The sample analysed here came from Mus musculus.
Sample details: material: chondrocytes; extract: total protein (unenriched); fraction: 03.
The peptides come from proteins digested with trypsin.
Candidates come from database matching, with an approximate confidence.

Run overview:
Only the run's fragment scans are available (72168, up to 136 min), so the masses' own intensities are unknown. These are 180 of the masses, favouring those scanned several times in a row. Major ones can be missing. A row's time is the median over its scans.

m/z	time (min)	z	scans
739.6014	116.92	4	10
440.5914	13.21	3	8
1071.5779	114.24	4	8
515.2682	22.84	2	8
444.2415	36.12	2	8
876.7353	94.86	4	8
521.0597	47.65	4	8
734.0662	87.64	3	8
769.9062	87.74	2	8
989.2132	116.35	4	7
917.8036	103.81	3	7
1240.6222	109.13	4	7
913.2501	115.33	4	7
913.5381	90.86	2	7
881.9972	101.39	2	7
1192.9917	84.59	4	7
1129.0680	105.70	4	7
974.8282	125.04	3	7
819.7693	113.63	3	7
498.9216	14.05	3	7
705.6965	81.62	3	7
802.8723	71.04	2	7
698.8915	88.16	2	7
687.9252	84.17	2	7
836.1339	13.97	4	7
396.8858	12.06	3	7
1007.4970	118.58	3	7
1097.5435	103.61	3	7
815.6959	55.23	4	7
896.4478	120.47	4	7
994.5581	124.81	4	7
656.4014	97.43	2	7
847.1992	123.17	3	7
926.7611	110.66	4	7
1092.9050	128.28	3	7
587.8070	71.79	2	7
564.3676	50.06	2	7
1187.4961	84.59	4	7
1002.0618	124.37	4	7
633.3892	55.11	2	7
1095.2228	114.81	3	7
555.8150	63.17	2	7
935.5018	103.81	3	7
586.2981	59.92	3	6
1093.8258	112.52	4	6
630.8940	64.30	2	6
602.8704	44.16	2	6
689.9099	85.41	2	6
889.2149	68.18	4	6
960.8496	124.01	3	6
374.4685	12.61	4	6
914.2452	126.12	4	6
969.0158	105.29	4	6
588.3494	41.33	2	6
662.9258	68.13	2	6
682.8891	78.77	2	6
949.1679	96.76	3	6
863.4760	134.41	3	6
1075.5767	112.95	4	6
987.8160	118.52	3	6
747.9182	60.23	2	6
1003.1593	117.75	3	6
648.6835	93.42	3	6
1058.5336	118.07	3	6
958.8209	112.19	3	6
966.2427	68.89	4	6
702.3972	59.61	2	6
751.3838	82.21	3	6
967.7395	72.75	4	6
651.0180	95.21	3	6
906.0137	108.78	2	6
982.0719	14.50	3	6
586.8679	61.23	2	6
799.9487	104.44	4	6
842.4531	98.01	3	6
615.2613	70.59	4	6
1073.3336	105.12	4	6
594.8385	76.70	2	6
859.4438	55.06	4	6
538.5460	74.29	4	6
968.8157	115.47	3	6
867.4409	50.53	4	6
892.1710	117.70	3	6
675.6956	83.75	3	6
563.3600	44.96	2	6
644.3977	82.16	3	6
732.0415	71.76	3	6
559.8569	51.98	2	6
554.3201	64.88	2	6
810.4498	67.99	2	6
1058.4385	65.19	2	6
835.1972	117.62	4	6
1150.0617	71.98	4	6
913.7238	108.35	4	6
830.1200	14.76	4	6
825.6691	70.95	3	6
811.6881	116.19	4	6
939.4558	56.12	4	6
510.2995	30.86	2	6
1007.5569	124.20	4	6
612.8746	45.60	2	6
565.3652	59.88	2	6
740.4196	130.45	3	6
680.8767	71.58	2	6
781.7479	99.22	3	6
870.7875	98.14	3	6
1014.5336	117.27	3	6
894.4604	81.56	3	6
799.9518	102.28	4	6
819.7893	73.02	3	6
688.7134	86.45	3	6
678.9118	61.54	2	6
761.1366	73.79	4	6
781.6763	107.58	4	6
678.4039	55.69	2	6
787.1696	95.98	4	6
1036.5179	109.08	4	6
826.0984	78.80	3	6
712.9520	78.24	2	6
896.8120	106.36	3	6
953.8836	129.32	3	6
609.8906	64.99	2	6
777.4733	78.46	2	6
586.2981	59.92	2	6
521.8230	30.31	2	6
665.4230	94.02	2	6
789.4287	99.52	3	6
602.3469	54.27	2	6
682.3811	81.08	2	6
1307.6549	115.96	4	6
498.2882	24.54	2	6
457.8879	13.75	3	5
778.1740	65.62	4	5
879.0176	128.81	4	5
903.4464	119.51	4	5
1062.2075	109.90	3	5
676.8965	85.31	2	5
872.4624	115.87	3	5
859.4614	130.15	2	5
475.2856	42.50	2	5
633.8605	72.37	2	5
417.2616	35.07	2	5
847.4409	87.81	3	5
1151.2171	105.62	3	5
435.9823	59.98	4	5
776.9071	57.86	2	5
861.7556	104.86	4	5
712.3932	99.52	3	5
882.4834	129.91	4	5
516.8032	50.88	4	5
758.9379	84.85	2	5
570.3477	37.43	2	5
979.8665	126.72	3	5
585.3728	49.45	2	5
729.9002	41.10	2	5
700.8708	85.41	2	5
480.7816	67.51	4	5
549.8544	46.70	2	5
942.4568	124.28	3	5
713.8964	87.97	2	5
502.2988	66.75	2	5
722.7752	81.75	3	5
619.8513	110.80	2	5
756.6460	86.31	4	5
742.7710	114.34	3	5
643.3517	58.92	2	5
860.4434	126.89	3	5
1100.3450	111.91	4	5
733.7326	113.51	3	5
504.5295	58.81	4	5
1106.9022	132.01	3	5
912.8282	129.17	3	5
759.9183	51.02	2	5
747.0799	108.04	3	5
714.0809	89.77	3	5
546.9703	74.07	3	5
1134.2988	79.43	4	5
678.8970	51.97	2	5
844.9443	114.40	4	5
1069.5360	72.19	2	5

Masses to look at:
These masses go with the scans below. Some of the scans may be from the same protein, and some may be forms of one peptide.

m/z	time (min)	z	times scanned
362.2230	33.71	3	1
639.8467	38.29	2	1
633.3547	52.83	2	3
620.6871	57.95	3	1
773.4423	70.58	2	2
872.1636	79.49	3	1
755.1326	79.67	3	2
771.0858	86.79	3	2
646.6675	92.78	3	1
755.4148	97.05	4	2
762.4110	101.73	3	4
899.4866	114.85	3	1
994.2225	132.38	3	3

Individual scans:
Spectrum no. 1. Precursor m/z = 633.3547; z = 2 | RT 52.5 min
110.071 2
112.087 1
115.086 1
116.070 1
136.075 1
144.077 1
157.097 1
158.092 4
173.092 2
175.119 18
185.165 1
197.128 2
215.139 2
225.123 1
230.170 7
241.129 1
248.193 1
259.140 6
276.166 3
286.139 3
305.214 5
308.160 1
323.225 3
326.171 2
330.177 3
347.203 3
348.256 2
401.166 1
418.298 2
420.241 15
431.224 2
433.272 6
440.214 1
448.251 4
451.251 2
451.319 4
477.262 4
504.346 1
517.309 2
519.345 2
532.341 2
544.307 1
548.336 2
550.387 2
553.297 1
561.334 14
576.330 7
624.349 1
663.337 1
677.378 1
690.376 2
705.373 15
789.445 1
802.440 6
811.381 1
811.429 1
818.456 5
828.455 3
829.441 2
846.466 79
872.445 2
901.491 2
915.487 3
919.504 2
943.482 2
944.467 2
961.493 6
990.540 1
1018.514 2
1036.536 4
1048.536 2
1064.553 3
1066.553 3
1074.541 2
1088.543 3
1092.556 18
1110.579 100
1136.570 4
Peptide call: [+304.2071]-N[+0.9840]GVELTATR
P(correct): 99%
Runners-up: none
Fragment annotation: 112.087 [imm R-NH3]; 157.097 [int GV]; 158.092 [y(1)-NH3]; 173.092 [int TA]; 175.119 [y(1)]; 197.128 [int LT-H2O]; 215.139 [int LT]; 259.140 [y(2)-NH3]; 276.166 [y(2)]; 286.139 [int GVE]; 305.214 [tag ion]; 330.177 [y(3)-NH3]; 347.203 [y(3)]; 420.241 [b(1)]; 431.224 [y(4)-NH3]; 448.251 [y(4)]; 477.262 [b(2)]; 544.307 [y(5)-NH3]; 548.336 [a(3)]; 561.334 [y(5)]; 576.330 [b(3)]; 624.349 [parent-H2O^2]; 677.378 [a(4)]; 690.376 [y(6)]; 705.373 [b(4)]; 789.445 [y(7)]; 818.456 [b(5)]; 828.455 [y(8)-H2O]; 829.441 [y(8)-NH3]; 846.466 [y(8)]; 901.491 [b(6)-H2O]; 919.504 [b(6)]; 990.540 [b(7)]

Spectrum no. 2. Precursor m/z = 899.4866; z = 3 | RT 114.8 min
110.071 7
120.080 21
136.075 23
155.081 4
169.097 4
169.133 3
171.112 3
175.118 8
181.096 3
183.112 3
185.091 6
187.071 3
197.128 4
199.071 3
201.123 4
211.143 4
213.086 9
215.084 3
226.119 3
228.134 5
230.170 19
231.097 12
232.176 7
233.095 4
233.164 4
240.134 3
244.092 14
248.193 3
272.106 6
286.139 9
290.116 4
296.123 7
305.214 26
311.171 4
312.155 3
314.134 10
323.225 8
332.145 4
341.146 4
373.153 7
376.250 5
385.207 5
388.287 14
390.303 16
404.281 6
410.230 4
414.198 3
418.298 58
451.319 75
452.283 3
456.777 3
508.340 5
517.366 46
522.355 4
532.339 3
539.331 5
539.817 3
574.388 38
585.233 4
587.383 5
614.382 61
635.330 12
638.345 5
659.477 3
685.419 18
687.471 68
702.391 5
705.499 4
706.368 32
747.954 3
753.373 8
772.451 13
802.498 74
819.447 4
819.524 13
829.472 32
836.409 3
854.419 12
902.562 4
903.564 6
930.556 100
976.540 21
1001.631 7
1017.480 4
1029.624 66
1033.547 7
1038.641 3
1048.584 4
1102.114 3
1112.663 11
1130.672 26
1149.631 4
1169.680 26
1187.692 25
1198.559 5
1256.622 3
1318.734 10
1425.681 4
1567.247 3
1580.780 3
Peptide call: [+304.2071]-IVGLDQVTGMTETAFGSAYK[+304.2071]
P(correct): 99%
Runners-up: none
Fragment annotation: 120.080 [imm F]; 136.075 [imm Y]; 171.112 [int GL]; 183.112 [int VT-H2O]; 201.123 [int VT]; 213.086 [int TE-H2O]; 215.084 [int MT-H2O]; 228.134 [int QV]; 231.097 [int TE]; 233.095 [int MT]; 244.092 [int DQ]; 272.106 [int TGM-H2O]; 286.139 [int GLD]; 290.116 [int TGM]; 305.214 [tag ion]; 314.134 [int TET-H2O]; 332.145 [int TET]; 385.207 [int VGLD]; 390.303 [a(1)]; 414.198 [int GLDQ]; 418.298 [b(1)]; 451.319 [y(1)]; 517.366 [b(2)]; 574.388 [b(3)]; 614.382 [y(2)]; 659.477 [a(4)]; 685.419 [y(3)]; 687.471 [b(4)]; 772.451 [y(4)]; 802.498 [b(5)]; 829.472 [y(5)]; 902.562 [a(6)]; 930.556 [b(6)]; 976.540 [y(6)]; 1001.631 [a(7)]; 1029.624 [b(7)]; 1112.663 [b(8)-H2O]; 1130.672 [b(8)]; 1169.680 [b(9)-H2O]; 1187.692 [b(9)]; 1318.734 [b(10)]

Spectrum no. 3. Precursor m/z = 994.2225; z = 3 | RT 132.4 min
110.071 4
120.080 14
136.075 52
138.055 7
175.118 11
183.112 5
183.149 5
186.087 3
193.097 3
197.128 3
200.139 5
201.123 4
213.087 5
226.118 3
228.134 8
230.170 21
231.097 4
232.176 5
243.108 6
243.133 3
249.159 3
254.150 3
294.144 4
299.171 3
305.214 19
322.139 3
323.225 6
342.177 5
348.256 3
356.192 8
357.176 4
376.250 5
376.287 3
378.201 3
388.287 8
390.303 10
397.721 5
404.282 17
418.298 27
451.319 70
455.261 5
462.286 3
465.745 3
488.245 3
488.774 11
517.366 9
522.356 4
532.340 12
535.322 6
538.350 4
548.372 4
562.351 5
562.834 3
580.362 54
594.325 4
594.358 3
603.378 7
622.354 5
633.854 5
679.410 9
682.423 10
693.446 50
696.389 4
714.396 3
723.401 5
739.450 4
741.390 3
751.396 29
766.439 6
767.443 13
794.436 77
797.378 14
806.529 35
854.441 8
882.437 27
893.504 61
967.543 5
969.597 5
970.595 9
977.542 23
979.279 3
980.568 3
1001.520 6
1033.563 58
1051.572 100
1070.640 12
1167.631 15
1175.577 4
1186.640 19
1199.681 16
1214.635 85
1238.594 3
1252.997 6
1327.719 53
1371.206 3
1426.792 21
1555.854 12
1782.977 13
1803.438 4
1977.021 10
Peptide call: [+304.2071]-INFDVTGYIVGANIETYLLEK[+304.2071]
P(correct): 99%
Runners-up: none
Fragment annotation: 120.080 [imm F]; 136.075 [imm Y]; 183.112 [int VT-H2O]; 186.087 [int AN]; 200.139 [int NI-CO]; 201.123 [int VT]; 213.087 [int ET-H2O]; 228.134 [int NI]; 231.097 [int ET]; 243.108 [int GAN]; 243.133 [int IE]; 299.171 [int ANI]; 305.214 [tag ion]; 322.139 [int TGY]; 342.177 [int VGAN]; 356.192 [int GANI]; 357.176 [int NIE]; 378.201 [int TYL]; 390.303 [a(1)]; 418.298 [b(1)]; 451.319 [y(1)]; 532.340 [b(2)]; 562.351 [y(2)-H2O]; 580.362 [y(2)]; 679.410 [b(3)]; 693.446 [y(3)]; 766.439 [a(4)]; 794.436 [b(4)]; 806.529 [y(4)]; 893.504 [b(5)]; 969.597 [y(5)]; 1033.563 [b(7)-H2O]; 1051.572 [b(7)]; 1070.640 [y(6)]; 1186.640 [a(8)]; 1199.681 [y(7)]; 1214.635 [b(8)]; 1327.719 [b(9)]; 1426.792 [b(10)]

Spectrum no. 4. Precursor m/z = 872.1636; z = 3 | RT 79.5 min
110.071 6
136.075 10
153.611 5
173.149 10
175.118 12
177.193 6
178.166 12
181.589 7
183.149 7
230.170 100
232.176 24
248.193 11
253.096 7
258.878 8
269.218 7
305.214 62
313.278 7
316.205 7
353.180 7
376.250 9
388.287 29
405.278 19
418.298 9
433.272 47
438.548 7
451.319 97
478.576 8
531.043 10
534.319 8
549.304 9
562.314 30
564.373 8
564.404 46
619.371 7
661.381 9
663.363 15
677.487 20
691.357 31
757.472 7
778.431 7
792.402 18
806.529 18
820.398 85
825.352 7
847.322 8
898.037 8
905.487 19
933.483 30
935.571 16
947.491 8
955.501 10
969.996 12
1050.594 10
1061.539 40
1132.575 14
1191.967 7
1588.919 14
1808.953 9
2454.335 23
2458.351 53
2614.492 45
Peptide call: [+304.2071]-QEEELQAK[+304.2071]DEELLK[+304.2071]
P(correct): 99%
Runners-up: none
Fragment annotation: 305.214 [tag ion]; 405.278 [a(1)]; 433.272 [b(1)]; 451.319 [y(1)]; 534.319 [a(2)]; 562.314 [b(2)]; 564.404 [y(2)]; 619.371 [int AK[+304.2071]D]; 663.363 [a(3)]; 677.487 [y(3)]; 691.357 [b(3)]; 792.402 [a(4)]; 806.529 [y(4)]; 820.398 [b(4)]; 898.037 [y(10)^2]; 905.487 [a(5)]; 933.483 [b(5)]; 935.571 [y(5)]; 1050.594 [y(6)]; 1061.539 [b(6)]; 1132.575 [b(7)]; 1808.953 [b(10)]

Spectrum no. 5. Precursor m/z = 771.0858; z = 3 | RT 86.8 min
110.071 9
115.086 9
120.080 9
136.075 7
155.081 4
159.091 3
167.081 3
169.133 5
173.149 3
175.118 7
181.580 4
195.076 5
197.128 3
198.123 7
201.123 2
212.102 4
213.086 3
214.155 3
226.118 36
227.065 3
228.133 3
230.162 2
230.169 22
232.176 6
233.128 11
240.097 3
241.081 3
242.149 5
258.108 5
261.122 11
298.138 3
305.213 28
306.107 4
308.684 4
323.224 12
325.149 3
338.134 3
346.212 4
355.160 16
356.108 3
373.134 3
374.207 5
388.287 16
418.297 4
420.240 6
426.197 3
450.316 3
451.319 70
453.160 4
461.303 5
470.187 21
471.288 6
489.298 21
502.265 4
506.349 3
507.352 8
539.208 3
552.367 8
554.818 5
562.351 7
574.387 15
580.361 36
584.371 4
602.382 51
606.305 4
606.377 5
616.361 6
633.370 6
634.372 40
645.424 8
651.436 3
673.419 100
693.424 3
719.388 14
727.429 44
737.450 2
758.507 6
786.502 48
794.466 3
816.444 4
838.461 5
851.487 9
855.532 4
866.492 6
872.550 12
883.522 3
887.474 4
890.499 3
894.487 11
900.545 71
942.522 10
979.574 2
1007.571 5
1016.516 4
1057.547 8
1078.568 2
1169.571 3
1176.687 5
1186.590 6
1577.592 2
Peptide call: [+304.2071]-PSLALNPQEDSQFEK[+304.2071]
P(correct): 99%
Runners-up: none
Fragment annotation: 120.080 [imm F]; 198.123 [int PQ-CO]; 201.123 [int SL]; 212.102 [int NP]; 226.118 [int PQ]; 228.133 [int LN]; 240.097 [int QE-H2O]; 258.108 [int QE]; 305.213 [tag ion]; 355.160 [int PQE]; 373.134 [int QED]; 451.319 [y(1)]; 461.303 [a(2)]; 470.187 [int PQED]; 471.288 [b(2)-H2O]; 489.298 [b(2)]; 562.351 [y(2)-H2O]; 574.387 [a(3)]; 580.361 [y(2)]; 584.371 [b(3)-H2O]; 602.382 [b(3)]; 645.424 [a(4)]; 673.419 [b(4)]; 727.429 [y(3)]; 758.507 [a(5)]; 786.502 [b(5)]; 838.461 [y(4)-NH3]; 872.550 [a(6)]; 883.522 [b(6)-NH3]; 900.545 [b(6)]; 942.522 [y(5)]; 1057.547 [y(6)]; 1169.571 [y(7)-NH3]; 1186.590 [y(7)]

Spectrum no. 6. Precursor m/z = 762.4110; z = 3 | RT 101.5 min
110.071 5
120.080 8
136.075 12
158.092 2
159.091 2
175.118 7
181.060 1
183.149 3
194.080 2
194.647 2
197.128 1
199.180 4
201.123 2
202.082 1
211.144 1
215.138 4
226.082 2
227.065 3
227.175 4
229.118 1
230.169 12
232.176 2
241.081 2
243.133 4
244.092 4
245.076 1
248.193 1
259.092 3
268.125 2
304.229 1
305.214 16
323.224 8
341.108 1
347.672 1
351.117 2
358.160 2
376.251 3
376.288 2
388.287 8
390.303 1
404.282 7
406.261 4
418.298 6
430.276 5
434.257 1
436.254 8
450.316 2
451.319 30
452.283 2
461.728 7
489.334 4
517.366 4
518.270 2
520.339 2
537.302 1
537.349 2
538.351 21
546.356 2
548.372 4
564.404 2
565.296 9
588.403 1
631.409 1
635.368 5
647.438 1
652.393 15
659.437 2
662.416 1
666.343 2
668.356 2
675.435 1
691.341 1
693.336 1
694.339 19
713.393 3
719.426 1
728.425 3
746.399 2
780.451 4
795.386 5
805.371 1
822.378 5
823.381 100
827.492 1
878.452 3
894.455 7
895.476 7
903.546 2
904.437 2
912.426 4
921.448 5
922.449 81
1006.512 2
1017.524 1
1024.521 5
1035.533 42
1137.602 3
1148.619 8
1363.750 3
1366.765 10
Peptide call: [+304.2071]-MEEEVLLLEDQNSK[+304.2071]
P(correct): 99%
Runners-up: none
Fragment annotation: 199.180 [int LL-CO]; 201.123 [int EV-CO]; 202.082 [int NS]; 215.138 [int LE-CO]; 227.065 [int ED-H2O]; 227.175 [int LL]; 229.118 [int EV]; 241.081 [int EE-H2O]; 243.133 [int LE]; 244.092 [int DQ]; 245.076 [int ED]; 259.092 [int EE]; 305.214 [tag ion]; 358.160 [int EEV]; 436.254 [b(1)]; 451.319 [y(1)]; 520.339 [y(2)-H2O]; 537.302 [a(2)]; 538.351 [y(2)]; 565.296 [b(2)]; 635.368 [y(3)-NH3]; 652.393 [y(3)]; 666.343 [a(3)]; 694.339 [b(3)]; 780.451 [y(4)]; 795.386 [a(4)]; 805.371 [b(4)-H2O]; 823.381 [b(4)]; 878.452 [y(5)-NH3]; 894.455 [a(5)]; 895.476 [y(5)]; 904.437 [b(5)-H2O]; 922.449 [b(5)]; 1006.512 [y(6)-H2O]; 1017.524 [b(6)-H2O]; 1024.521 [y(6)]; 1035.533 [b(6)]; 1137.602 [y(7)]; 1148.619 [b(7)]

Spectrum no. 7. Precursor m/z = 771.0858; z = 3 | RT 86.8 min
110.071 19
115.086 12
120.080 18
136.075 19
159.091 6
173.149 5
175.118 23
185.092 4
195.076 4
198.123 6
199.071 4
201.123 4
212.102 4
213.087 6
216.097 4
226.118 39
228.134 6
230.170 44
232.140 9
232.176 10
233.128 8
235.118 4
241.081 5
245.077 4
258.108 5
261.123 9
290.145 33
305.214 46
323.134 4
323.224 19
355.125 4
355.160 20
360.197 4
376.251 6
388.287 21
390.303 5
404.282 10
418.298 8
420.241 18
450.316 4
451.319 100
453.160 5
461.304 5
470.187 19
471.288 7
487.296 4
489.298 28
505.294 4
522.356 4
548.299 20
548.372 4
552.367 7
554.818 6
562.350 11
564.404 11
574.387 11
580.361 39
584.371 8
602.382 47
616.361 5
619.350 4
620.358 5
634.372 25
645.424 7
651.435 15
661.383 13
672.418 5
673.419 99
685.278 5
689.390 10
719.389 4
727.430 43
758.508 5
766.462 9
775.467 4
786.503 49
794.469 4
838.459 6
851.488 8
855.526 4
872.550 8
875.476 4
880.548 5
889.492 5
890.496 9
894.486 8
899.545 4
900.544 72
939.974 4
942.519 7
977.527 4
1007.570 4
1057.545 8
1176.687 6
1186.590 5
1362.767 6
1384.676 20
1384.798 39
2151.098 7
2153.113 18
The same precursor as scan 5 and at about the same time. The peaks in common include that scan's b(5), b(6), y(1), y(2), y(3), y(5), y(6) and y(7).
Peptide call: [+304.2071]-PSLALNPQEDSQFEK[+304.2071]
P(correct): 99%
Runners-up: none
Fragment annotation: 120.080 [imm F]; 198.123 [int PQ-CO]; 201.123 [int SL]; 212.102 [int NP]; 216.097 [int SQ]; 226.118 [int PQ]; 228.134 [int LN]; 245.077 [int ED]; 258.108 [int QE]; 305.214 [tag ion]; 355.160 [int PQE]; 451.319 [y(1)]; 461.304 [a(2)]; 470.187 [int PQED]; 471.288 [b(2)-H2O]; 489.298 [b(2)]; 562.350 [y(2)-H2O]; 574.387 [a(3)]; 580.361 [y(2)]; 584.371 [b(3)-H2O]; 602.382 [b(3)]; 645.424 [a(4)]; 673.419 [b(4)]; 685.278 [int PQEDSQ]; 727.430 [y(3)]; 758.508 [a(5)]; 786.503 [b(5)]; 838.459 [y(4)-NH3]; 872.550 [a(6)]; 900.544 [b(6)]; 942.519 [y(5)]; 1057.545 [y(6)]; 1186.590 [y(7)]

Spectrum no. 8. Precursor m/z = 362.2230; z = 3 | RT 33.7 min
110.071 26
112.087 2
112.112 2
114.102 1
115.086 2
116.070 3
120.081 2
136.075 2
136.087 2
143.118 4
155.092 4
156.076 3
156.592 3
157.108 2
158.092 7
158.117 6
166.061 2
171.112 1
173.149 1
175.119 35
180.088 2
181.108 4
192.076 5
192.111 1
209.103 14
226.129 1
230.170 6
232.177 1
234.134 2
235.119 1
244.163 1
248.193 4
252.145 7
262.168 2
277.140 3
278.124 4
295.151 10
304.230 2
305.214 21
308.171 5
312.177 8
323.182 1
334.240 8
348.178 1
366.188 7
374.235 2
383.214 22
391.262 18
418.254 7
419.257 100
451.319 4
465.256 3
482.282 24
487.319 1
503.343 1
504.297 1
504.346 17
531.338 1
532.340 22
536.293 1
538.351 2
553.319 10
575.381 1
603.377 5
Peptide call: [+304.2071]-NIAVAHR
P(correct): 99%
Runners-up: none
Fragment annotation: 110.071 [imm H]; 112.087 [imm R-NH3]; 143.118 [int AV-CO]; 156.592 [y(2)^2]; 157.108 [y(1)-H2O]; 158.092 [y(1)-NH3]; 171.112 [int AV]; 175.119 [y(1)]; 181.108 [int AH-CO]; 192.111 [y(3)^2]; 209.103 [int AH]; 295.151 [y(2)-NH3]; 305.214 [tag ion]; 308.171 [int VAH]; 312.177 [y(2)]; 366.188 [y(3)-NH3]; 383.214 [y(3)]; 391.262 [a(1)]; 419.257 [b(1)]; 465.256 [y(4)-NH3]; 482.282 [y(4)]; 504.346 [a(2)]; 532.340 [b(2)]; 536.293 [y(5)-NH3]; 553.319 [y(5)]; 575.381 [a(3)]; 603.377 [b(3)]

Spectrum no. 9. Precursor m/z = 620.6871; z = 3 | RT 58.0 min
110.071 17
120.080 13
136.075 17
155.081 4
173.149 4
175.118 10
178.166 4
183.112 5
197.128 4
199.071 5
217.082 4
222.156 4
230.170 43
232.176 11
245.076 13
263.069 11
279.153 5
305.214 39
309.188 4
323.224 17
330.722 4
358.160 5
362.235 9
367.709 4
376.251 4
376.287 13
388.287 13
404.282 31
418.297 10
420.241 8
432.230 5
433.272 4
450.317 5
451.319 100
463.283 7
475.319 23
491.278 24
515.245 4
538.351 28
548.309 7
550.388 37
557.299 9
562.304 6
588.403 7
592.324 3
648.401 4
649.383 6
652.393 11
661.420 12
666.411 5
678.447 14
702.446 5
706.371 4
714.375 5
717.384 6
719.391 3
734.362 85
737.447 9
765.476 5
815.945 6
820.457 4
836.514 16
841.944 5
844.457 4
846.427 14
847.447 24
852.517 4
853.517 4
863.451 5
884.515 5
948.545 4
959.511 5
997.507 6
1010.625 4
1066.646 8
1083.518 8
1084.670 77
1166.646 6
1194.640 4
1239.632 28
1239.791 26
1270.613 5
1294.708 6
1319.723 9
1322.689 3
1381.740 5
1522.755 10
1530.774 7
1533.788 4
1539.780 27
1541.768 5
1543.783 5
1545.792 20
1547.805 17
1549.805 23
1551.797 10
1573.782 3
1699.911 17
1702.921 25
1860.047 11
Peptide call: [+304.2071]-ASRDEIFAQSK[+304.2071]
P(correct): 99%
Runners-up: none
Fragment annotation: 120.080 [imm F]; 305.214 [tag ion]; 367.709 [b(4)^2]; 376.251 [b(1)]; 432.230 [b(5)^2]; 451.319 [y(1)]; 463.283 [b(2)]; 538.351 [y(2)]; 562.304 [b(7)^2]; 648.401 [y(3)-H2O]; 649.383 [y(3)-NH3]; 666.411 [y(3)]; 717.384 [b(4)-NH3]; 737.447 [y(4)]; 846.427 [b(5)-NH3]; 863.451 [b(5)]; 884.515 [y(5)]; 959.511 [b(6)-NH3]; 1166.646 [a(8)]; 1194.640 [b(8)]; 1294.708 [a(9)]; 1322.689 [b(9)]; 1860.047 [parent]

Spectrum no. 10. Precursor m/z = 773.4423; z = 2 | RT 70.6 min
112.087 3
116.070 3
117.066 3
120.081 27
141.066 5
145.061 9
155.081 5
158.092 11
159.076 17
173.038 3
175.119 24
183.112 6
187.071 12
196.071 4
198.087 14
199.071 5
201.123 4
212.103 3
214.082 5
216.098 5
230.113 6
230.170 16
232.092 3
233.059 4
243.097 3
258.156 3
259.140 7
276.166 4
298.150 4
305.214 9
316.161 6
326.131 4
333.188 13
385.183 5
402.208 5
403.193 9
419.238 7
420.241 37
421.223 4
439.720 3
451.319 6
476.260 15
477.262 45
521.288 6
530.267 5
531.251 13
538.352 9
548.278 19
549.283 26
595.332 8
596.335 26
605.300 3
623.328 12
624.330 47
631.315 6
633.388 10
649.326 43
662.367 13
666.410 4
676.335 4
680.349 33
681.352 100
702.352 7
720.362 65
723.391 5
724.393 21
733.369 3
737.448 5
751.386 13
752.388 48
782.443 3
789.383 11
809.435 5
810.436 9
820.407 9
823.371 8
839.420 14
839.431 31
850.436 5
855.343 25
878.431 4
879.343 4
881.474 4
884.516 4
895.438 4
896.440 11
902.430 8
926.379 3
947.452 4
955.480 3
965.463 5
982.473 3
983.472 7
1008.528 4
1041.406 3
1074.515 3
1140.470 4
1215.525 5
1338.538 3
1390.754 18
Compared with scan 9, this peptide measures about 314.17 Da lighter. The peaks in common include that scan's y(1), y(2), y(3), y(4) and y(5). Moved by the same mass: scan 9's b(5) to 549.283 (b(2) here), b(9) to 1008.528 (b(6) here).
Peptide call: [+304.2071]-DEIFAQSK[+304.2071]
P(correct): 90%
Runners-up: none
Fragment annotation: 120.081 [imm F]; 305.214 [tag ion]; 420.241 [b(1)]; 451.319 [y(1)]; 521.288 [a(2)]; 538.352 [y(2)]; 549.283 [b(2)]; 662.367 [b(3)]; 666.410 [y(3)]; 737.448 [y(4)]; 809.435 [b(4)]; 884.516 [y(5)]; 1008.528 [b(6)]

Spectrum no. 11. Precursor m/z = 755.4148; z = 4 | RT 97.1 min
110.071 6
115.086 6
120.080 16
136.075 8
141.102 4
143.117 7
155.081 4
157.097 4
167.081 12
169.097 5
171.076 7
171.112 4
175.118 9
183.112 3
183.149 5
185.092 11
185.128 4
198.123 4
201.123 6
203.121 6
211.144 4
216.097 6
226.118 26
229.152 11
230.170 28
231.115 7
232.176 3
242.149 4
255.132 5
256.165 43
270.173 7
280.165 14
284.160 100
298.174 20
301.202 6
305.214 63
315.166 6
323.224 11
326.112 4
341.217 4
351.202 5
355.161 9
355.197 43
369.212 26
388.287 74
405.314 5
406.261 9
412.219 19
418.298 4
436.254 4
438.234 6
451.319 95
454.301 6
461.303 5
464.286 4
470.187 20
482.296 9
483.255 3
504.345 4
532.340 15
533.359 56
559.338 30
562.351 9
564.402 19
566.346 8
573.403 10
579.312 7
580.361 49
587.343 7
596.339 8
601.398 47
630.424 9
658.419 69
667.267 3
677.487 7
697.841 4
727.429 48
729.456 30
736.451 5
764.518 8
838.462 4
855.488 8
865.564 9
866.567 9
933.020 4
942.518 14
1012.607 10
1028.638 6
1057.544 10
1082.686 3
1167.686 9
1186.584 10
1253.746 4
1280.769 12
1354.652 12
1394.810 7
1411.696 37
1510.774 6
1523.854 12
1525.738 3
Compared with scan 5, this peptide measures about 707.39 Da heavier. Shared peaks include scan 5's y(1), y(2), y(3), y(5), y(6) and y(7).
Peptide call: [+42.0106]-AGLAGPAK[+304.2071]PSLALNPQEDSQFEK[+304.2071]
P(correct): 99%
Runners-up: none
Fragment annotation: 120.080 [imm F]; 171.076 [b(2)]; 226.118 [int AGP]; 242.149 [int GLA]; 256.165 [a(3)]; 280.165 [int PSL-H2O]; 284.160 [b(3)]; 298.174 [int PSL]; 305.214 [tag ion]; 355.161 [int PQE]; 355.197 [b(4)]; 369.212 [int PSLA]; 412.219 [b(5)]; 451.319 [y(1)]; 470.187 [int PQED]; 482.296 [int PSLAL]; 562.351 [y(2)-H2O]; 580.361 [y(2)]; 596.339 [int PSLALN]; 601.398 [int PAK[+304.2071]]; 658.419 [int GPAK[+304.2071]]; 697.841 [y(9)-NH3^2]; 727.429 [y(3)]; 838.462 [y(4)-NH3]; 855.488 [y(4)]; 942.518 [y(5)]; 1012.607 [b(8)]; 1057.544 [y(6)]; 1186.584 [y(7)]; 1411.696 [y(9)]; 1525.738 [y(10)]

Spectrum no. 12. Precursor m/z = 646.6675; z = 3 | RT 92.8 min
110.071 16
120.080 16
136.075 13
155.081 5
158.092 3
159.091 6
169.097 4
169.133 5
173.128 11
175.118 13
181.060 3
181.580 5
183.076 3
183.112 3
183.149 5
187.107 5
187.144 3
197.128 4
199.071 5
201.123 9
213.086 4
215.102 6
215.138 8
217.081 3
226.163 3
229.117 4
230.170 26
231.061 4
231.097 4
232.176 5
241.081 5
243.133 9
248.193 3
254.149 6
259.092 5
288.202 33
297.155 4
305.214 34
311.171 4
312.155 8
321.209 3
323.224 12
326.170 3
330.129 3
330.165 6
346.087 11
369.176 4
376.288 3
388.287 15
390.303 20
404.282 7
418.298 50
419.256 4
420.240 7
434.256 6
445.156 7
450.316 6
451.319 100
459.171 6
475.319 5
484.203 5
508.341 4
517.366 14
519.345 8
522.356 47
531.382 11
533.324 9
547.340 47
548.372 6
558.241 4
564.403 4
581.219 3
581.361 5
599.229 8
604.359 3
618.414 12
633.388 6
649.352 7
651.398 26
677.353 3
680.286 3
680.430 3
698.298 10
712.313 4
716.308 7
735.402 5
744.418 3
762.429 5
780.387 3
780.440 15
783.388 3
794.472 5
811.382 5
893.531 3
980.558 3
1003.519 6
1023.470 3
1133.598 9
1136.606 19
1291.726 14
Peptide call: VDDDLGTIESLEEAK[+304.2071]
P(correct): 99%
Runners-up: none
Fragment annotation: 187.107 [a(2)]; 215.102 [b(2)]; 226.163 [y(1)^2]; 305.214 [tag ion]; 312.155 [int IES-H2O]; 330.129 [b(3)]; 330.165 [int IES]; 346.087 [int DDD]; 445.156 [b(4)]; 451.319 [y(1)]; 459.171 [int DDDL]; 522.356 [y(2)]; 558.241 [b(5)]; 633.388 [y(3)-H2O]; 651.398 [y(3)]; 698.298 [b(7)-H2O]; 716.308 [b(7)]; 762.429 [y(4)-H2O]; 780.440 [y(4)]; 811.382 [b(8)-H2O]; 893.531 [y(5)]; 980.558 [y(6)]

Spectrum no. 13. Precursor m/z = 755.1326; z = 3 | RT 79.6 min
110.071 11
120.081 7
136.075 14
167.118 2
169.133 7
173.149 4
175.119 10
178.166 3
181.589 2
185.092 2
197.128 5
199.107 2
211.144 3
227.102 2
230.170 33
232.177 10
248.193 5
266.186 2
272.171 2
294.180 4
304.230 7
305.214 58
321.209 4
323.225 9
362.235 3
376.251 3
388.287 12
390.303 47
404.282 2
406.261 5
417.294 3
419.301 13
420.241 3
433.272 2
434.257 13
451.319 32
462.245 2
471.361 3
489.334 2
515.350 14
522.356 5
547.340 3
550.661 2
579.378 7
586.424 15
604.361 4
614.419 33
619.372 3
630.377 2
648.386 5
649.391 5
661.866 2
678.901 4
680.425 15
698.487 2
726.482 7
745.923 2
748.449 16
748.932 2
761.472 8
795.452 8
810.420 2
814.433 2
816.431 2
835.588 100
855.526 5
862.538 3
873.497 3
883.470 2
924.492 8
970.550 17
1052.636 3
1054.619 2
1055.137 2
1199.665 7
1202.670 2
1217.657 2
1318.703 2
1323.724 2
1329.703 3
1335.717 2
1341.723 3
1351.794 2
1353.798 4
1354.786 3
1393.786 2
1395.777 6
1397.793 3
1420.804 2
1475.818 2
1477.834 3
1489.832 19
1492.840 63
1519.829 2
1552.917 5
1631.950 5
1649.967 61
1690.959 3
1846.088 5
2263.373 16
Peptide call: [+304.2071]-LPVPPVK[+304.2071]EDTQK[+304.2071]
P(correct): 99%
Runners-up: none
Fragment annotation: 294.180 [int PVP]; 305.214 [tag ion]; 390.303 [a(1)]; 451.319 [y(1)]; 515.350 [b(2)]; 550.661 [y(9)^3]; 579.378 [y(2)]; 586.424 [a(3)]; 614.419 [b(3)]; 678.901 [y(6)^2]; 680.425 [y(3)]; 726.482 [int PPVK[+304.2071]]; 795.452 [y(4)]; 855.526 [int PPVK[+304.2071]E]; 873.497 [int PVK[+304.2071]ED]; 924.492 [y(5)]; 970.550 [int PPVK[+304.2071]ED]; 1552.917 [y(8)]; 1631.950 [y(9)-H2O]; 1649.967 [y(9)]; 1846.088 [y(11)]; 2263.373 [parent]

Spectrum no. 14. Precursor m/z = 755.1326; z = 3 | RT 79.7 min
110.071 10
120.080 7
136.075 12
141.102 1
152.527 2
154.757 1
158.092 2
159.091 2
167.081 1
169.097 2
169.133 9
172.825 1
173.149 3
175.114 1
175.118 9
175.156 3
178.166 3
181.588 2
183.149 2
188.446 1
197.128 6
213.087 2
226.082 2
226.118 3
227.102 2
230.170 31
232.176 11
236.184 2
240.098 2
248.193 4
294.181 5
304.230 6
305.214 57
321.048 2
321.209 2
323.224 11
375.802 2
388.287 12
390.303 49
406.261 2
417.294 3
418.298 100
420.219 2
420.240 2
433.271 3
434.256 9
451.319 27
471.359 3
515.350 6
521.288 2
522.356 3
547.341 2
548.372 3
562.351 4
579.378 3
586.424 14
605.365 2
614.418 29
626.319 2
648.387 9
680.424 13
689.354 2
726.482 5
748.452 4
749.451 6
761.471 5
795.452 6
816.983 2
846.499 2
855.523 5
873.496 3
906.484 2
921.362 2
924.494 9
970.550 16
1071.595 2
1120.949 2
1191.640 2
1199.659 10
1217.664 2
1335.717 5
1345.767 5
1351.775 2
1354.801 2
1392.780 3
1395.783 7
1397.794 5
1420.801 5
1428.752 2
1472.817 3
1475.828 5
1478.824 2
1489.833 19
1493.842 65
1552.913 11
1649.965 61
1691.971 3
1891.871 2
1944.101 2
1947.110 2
The same precursor as scan 13 and at about the same time. The peaks in common include scan 13's b(3), y(1), y(2), y(3), y(4), y(5), y(8) and y(9).
Peptide call: [+304.2071]-LPVPPVK[+304.2071]EDTQK[+304.2071]
P(correct): 99%
Runners-up: none
Fragment annotation: 169.133 [int PV-CO]; 197.128 [int PV]; 294.181 [int PVP]; 305.214 [tag ion]; 390.303 [a(1)]; 418.298 [b(1)]; 451.319 [y(1)]; 515.350 [b(2)]; 562.351 [y(2)-NH3]; 579.378 [y(2)]; 586.424 [a(3)]; 614.418 [b(3)]; 680.424 [y(3)]; 726.482 [int PPVK[+304.2071]]; 749.451 [parent-NH3^3]; 795.452 [y(4)]; 855.523 [int PPVK[+304.2071]E]; 873.496 [int PVK[+304.2071]ED]; 906.484 [y(5)-H2O]; 924.494 [y(5)]; 970.550 [int PPVK[+304.2071]ED]; 1552.913 [y(8)]; 1649.965 [y(9)]

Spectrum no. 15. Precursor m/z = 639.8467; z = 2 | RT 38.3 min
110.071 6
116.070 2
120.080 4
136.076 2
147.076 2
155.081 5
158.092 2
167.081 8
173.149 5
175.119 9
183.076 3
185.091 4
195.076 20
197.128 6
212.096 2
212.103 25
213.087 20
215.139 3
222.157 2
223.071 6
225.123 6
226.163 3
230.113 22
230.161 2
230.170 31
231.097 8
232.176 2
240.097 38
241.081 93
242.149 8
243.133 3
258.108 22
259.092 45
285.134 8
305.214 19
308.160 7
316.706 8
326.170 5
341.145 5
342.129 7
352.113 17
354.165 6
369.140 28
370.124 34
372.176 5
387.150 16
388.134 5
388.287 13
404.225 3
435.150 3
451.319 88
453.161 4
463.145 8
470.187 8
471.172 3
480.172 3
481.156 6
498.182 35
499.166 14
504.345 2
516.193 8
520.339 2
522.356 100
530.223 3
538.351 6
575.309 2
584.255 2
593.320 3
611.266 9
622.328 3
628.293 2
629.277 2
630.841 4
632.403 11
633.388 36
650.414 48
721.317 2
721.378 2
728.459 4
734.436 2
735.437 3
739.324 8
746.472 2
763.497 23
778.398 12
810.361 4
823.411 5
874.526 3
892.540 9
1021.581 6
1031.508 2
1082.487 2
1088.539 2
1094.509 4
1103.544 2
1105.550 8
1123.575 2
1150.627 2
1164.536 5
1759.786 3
Peptide call: QEEELQAK[+304.2071]
P(correct): 99%
Runners-up: none
Fragment annotation: 215.139 [int EL-CO]; 225.123 [int EL-H2O]; 230.113 [a(2)]; 231.097 [int EE-CO]; 240.097 [b(2)-H2O]; 241.081 [b(2)-NH3]; 242.149 [int LQ]; 243.133 [int EL]; 258.108 [b(2)]; 259.092 [int EE]; 305.214 [tag ion]; 354.165 [int EEL-H2O]; 369.140 [b(3)-H2O]; 370.124 [b(3)-NH3]; 372.176 [int EEL]; 387.150 [b(3)]; 388.134 [int EEE]; 451.319 [y(1)]; 498.182 [b(4)-H2O]; 499.166 [b(4)-NH3]; 504.345 [y(2)-H2O]; 516.193 [b(4)]; 522.356 [y(2)]; 611.266 [b(5)-H2O]; 629.277 [b(5)]; 630.841 [parent-H2O^2]; 632.403 [y(3)-H2O]; 633.388 [y(3)-NH3]; 650.414 [y(3)]; 739.324 [b(6)-H2O]; 746.472 [y(4)-NH3]; 763.497 [y(4)]; 810.361 [b(7)-H2O]; 874.526 [y(5)-H2O]; 892.540 [y(5)]; 1021.581 [y(6)]; 1150.627 [y(7)]

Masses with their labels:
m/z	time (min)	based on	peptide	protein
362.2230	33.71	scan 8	[+304.2071]-NIAVAHR	Nifk
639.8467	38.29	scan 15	QEEELQAK[+304.2071]	Myh10
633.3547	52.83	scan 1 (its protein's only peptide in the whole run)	[+304.2071]-N[+0.9840]GVELTATR	Nptn (rests on one peptide)
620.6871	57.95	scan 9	[+304.2071]-ASRDEIFAQSK[+304.2071]	Myh10
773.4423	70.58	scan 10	[+304.2071]-DEIFAQSK[+304.2071]	Myh10
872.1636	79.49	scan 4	[+304.2071]-QEEELQAK[+304.2071]DEELLK[+304.2071]	Myh10
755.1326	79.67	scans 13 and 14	[+304.2071]-LPVPPVK[+304.2071]EDTQK[+304.2071]	Nifk
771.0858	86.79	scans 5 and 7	[+304.2071]-PSLALNPQEDSQFEK[+304.2071]	Nifk
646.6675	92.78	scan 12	VDDDLGTIESLEEAK[+304.2071]	Myh10
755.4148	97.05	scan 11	[+42.0106]-AGLAGPAK[+304.2071]PSLALNPQEDSQFEK[+304.2071]	Nifk
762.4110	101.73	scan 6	[+304.2071]-MEEEVLLLEDQNSK[+304.2071]	Myh10
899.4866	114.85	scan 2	[+304.2071]-IVGLDQVTGMTETAFGSAYK[+304.2071]	Myh10
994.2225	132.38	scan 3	[+304.2071]-INFDVTGYIVGANIETYLLEK[+304.2071]	Myh10 (or a close relative)

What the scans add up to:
- Scans 2, 3, 4, 6, 9, 10, 12 and 15: 8 peptides of Myosin-10 (Myh10, Q61879). These scans cover residues 248-268, 625-644, 850-863, 983-996, 1380-1394 and 1666-1676 of its 1976 residues. 1 of the peptides could also come from a close relative.
- Scans 5, 7, 8, 11, 13 and 14: 4 peptides of MKI67 FHA domain-interacting nucleolar phosphoprotein (Nifk, Q91VE6). These scans cover residues 2-24, 197-203 and 287-298 of its 317 residues.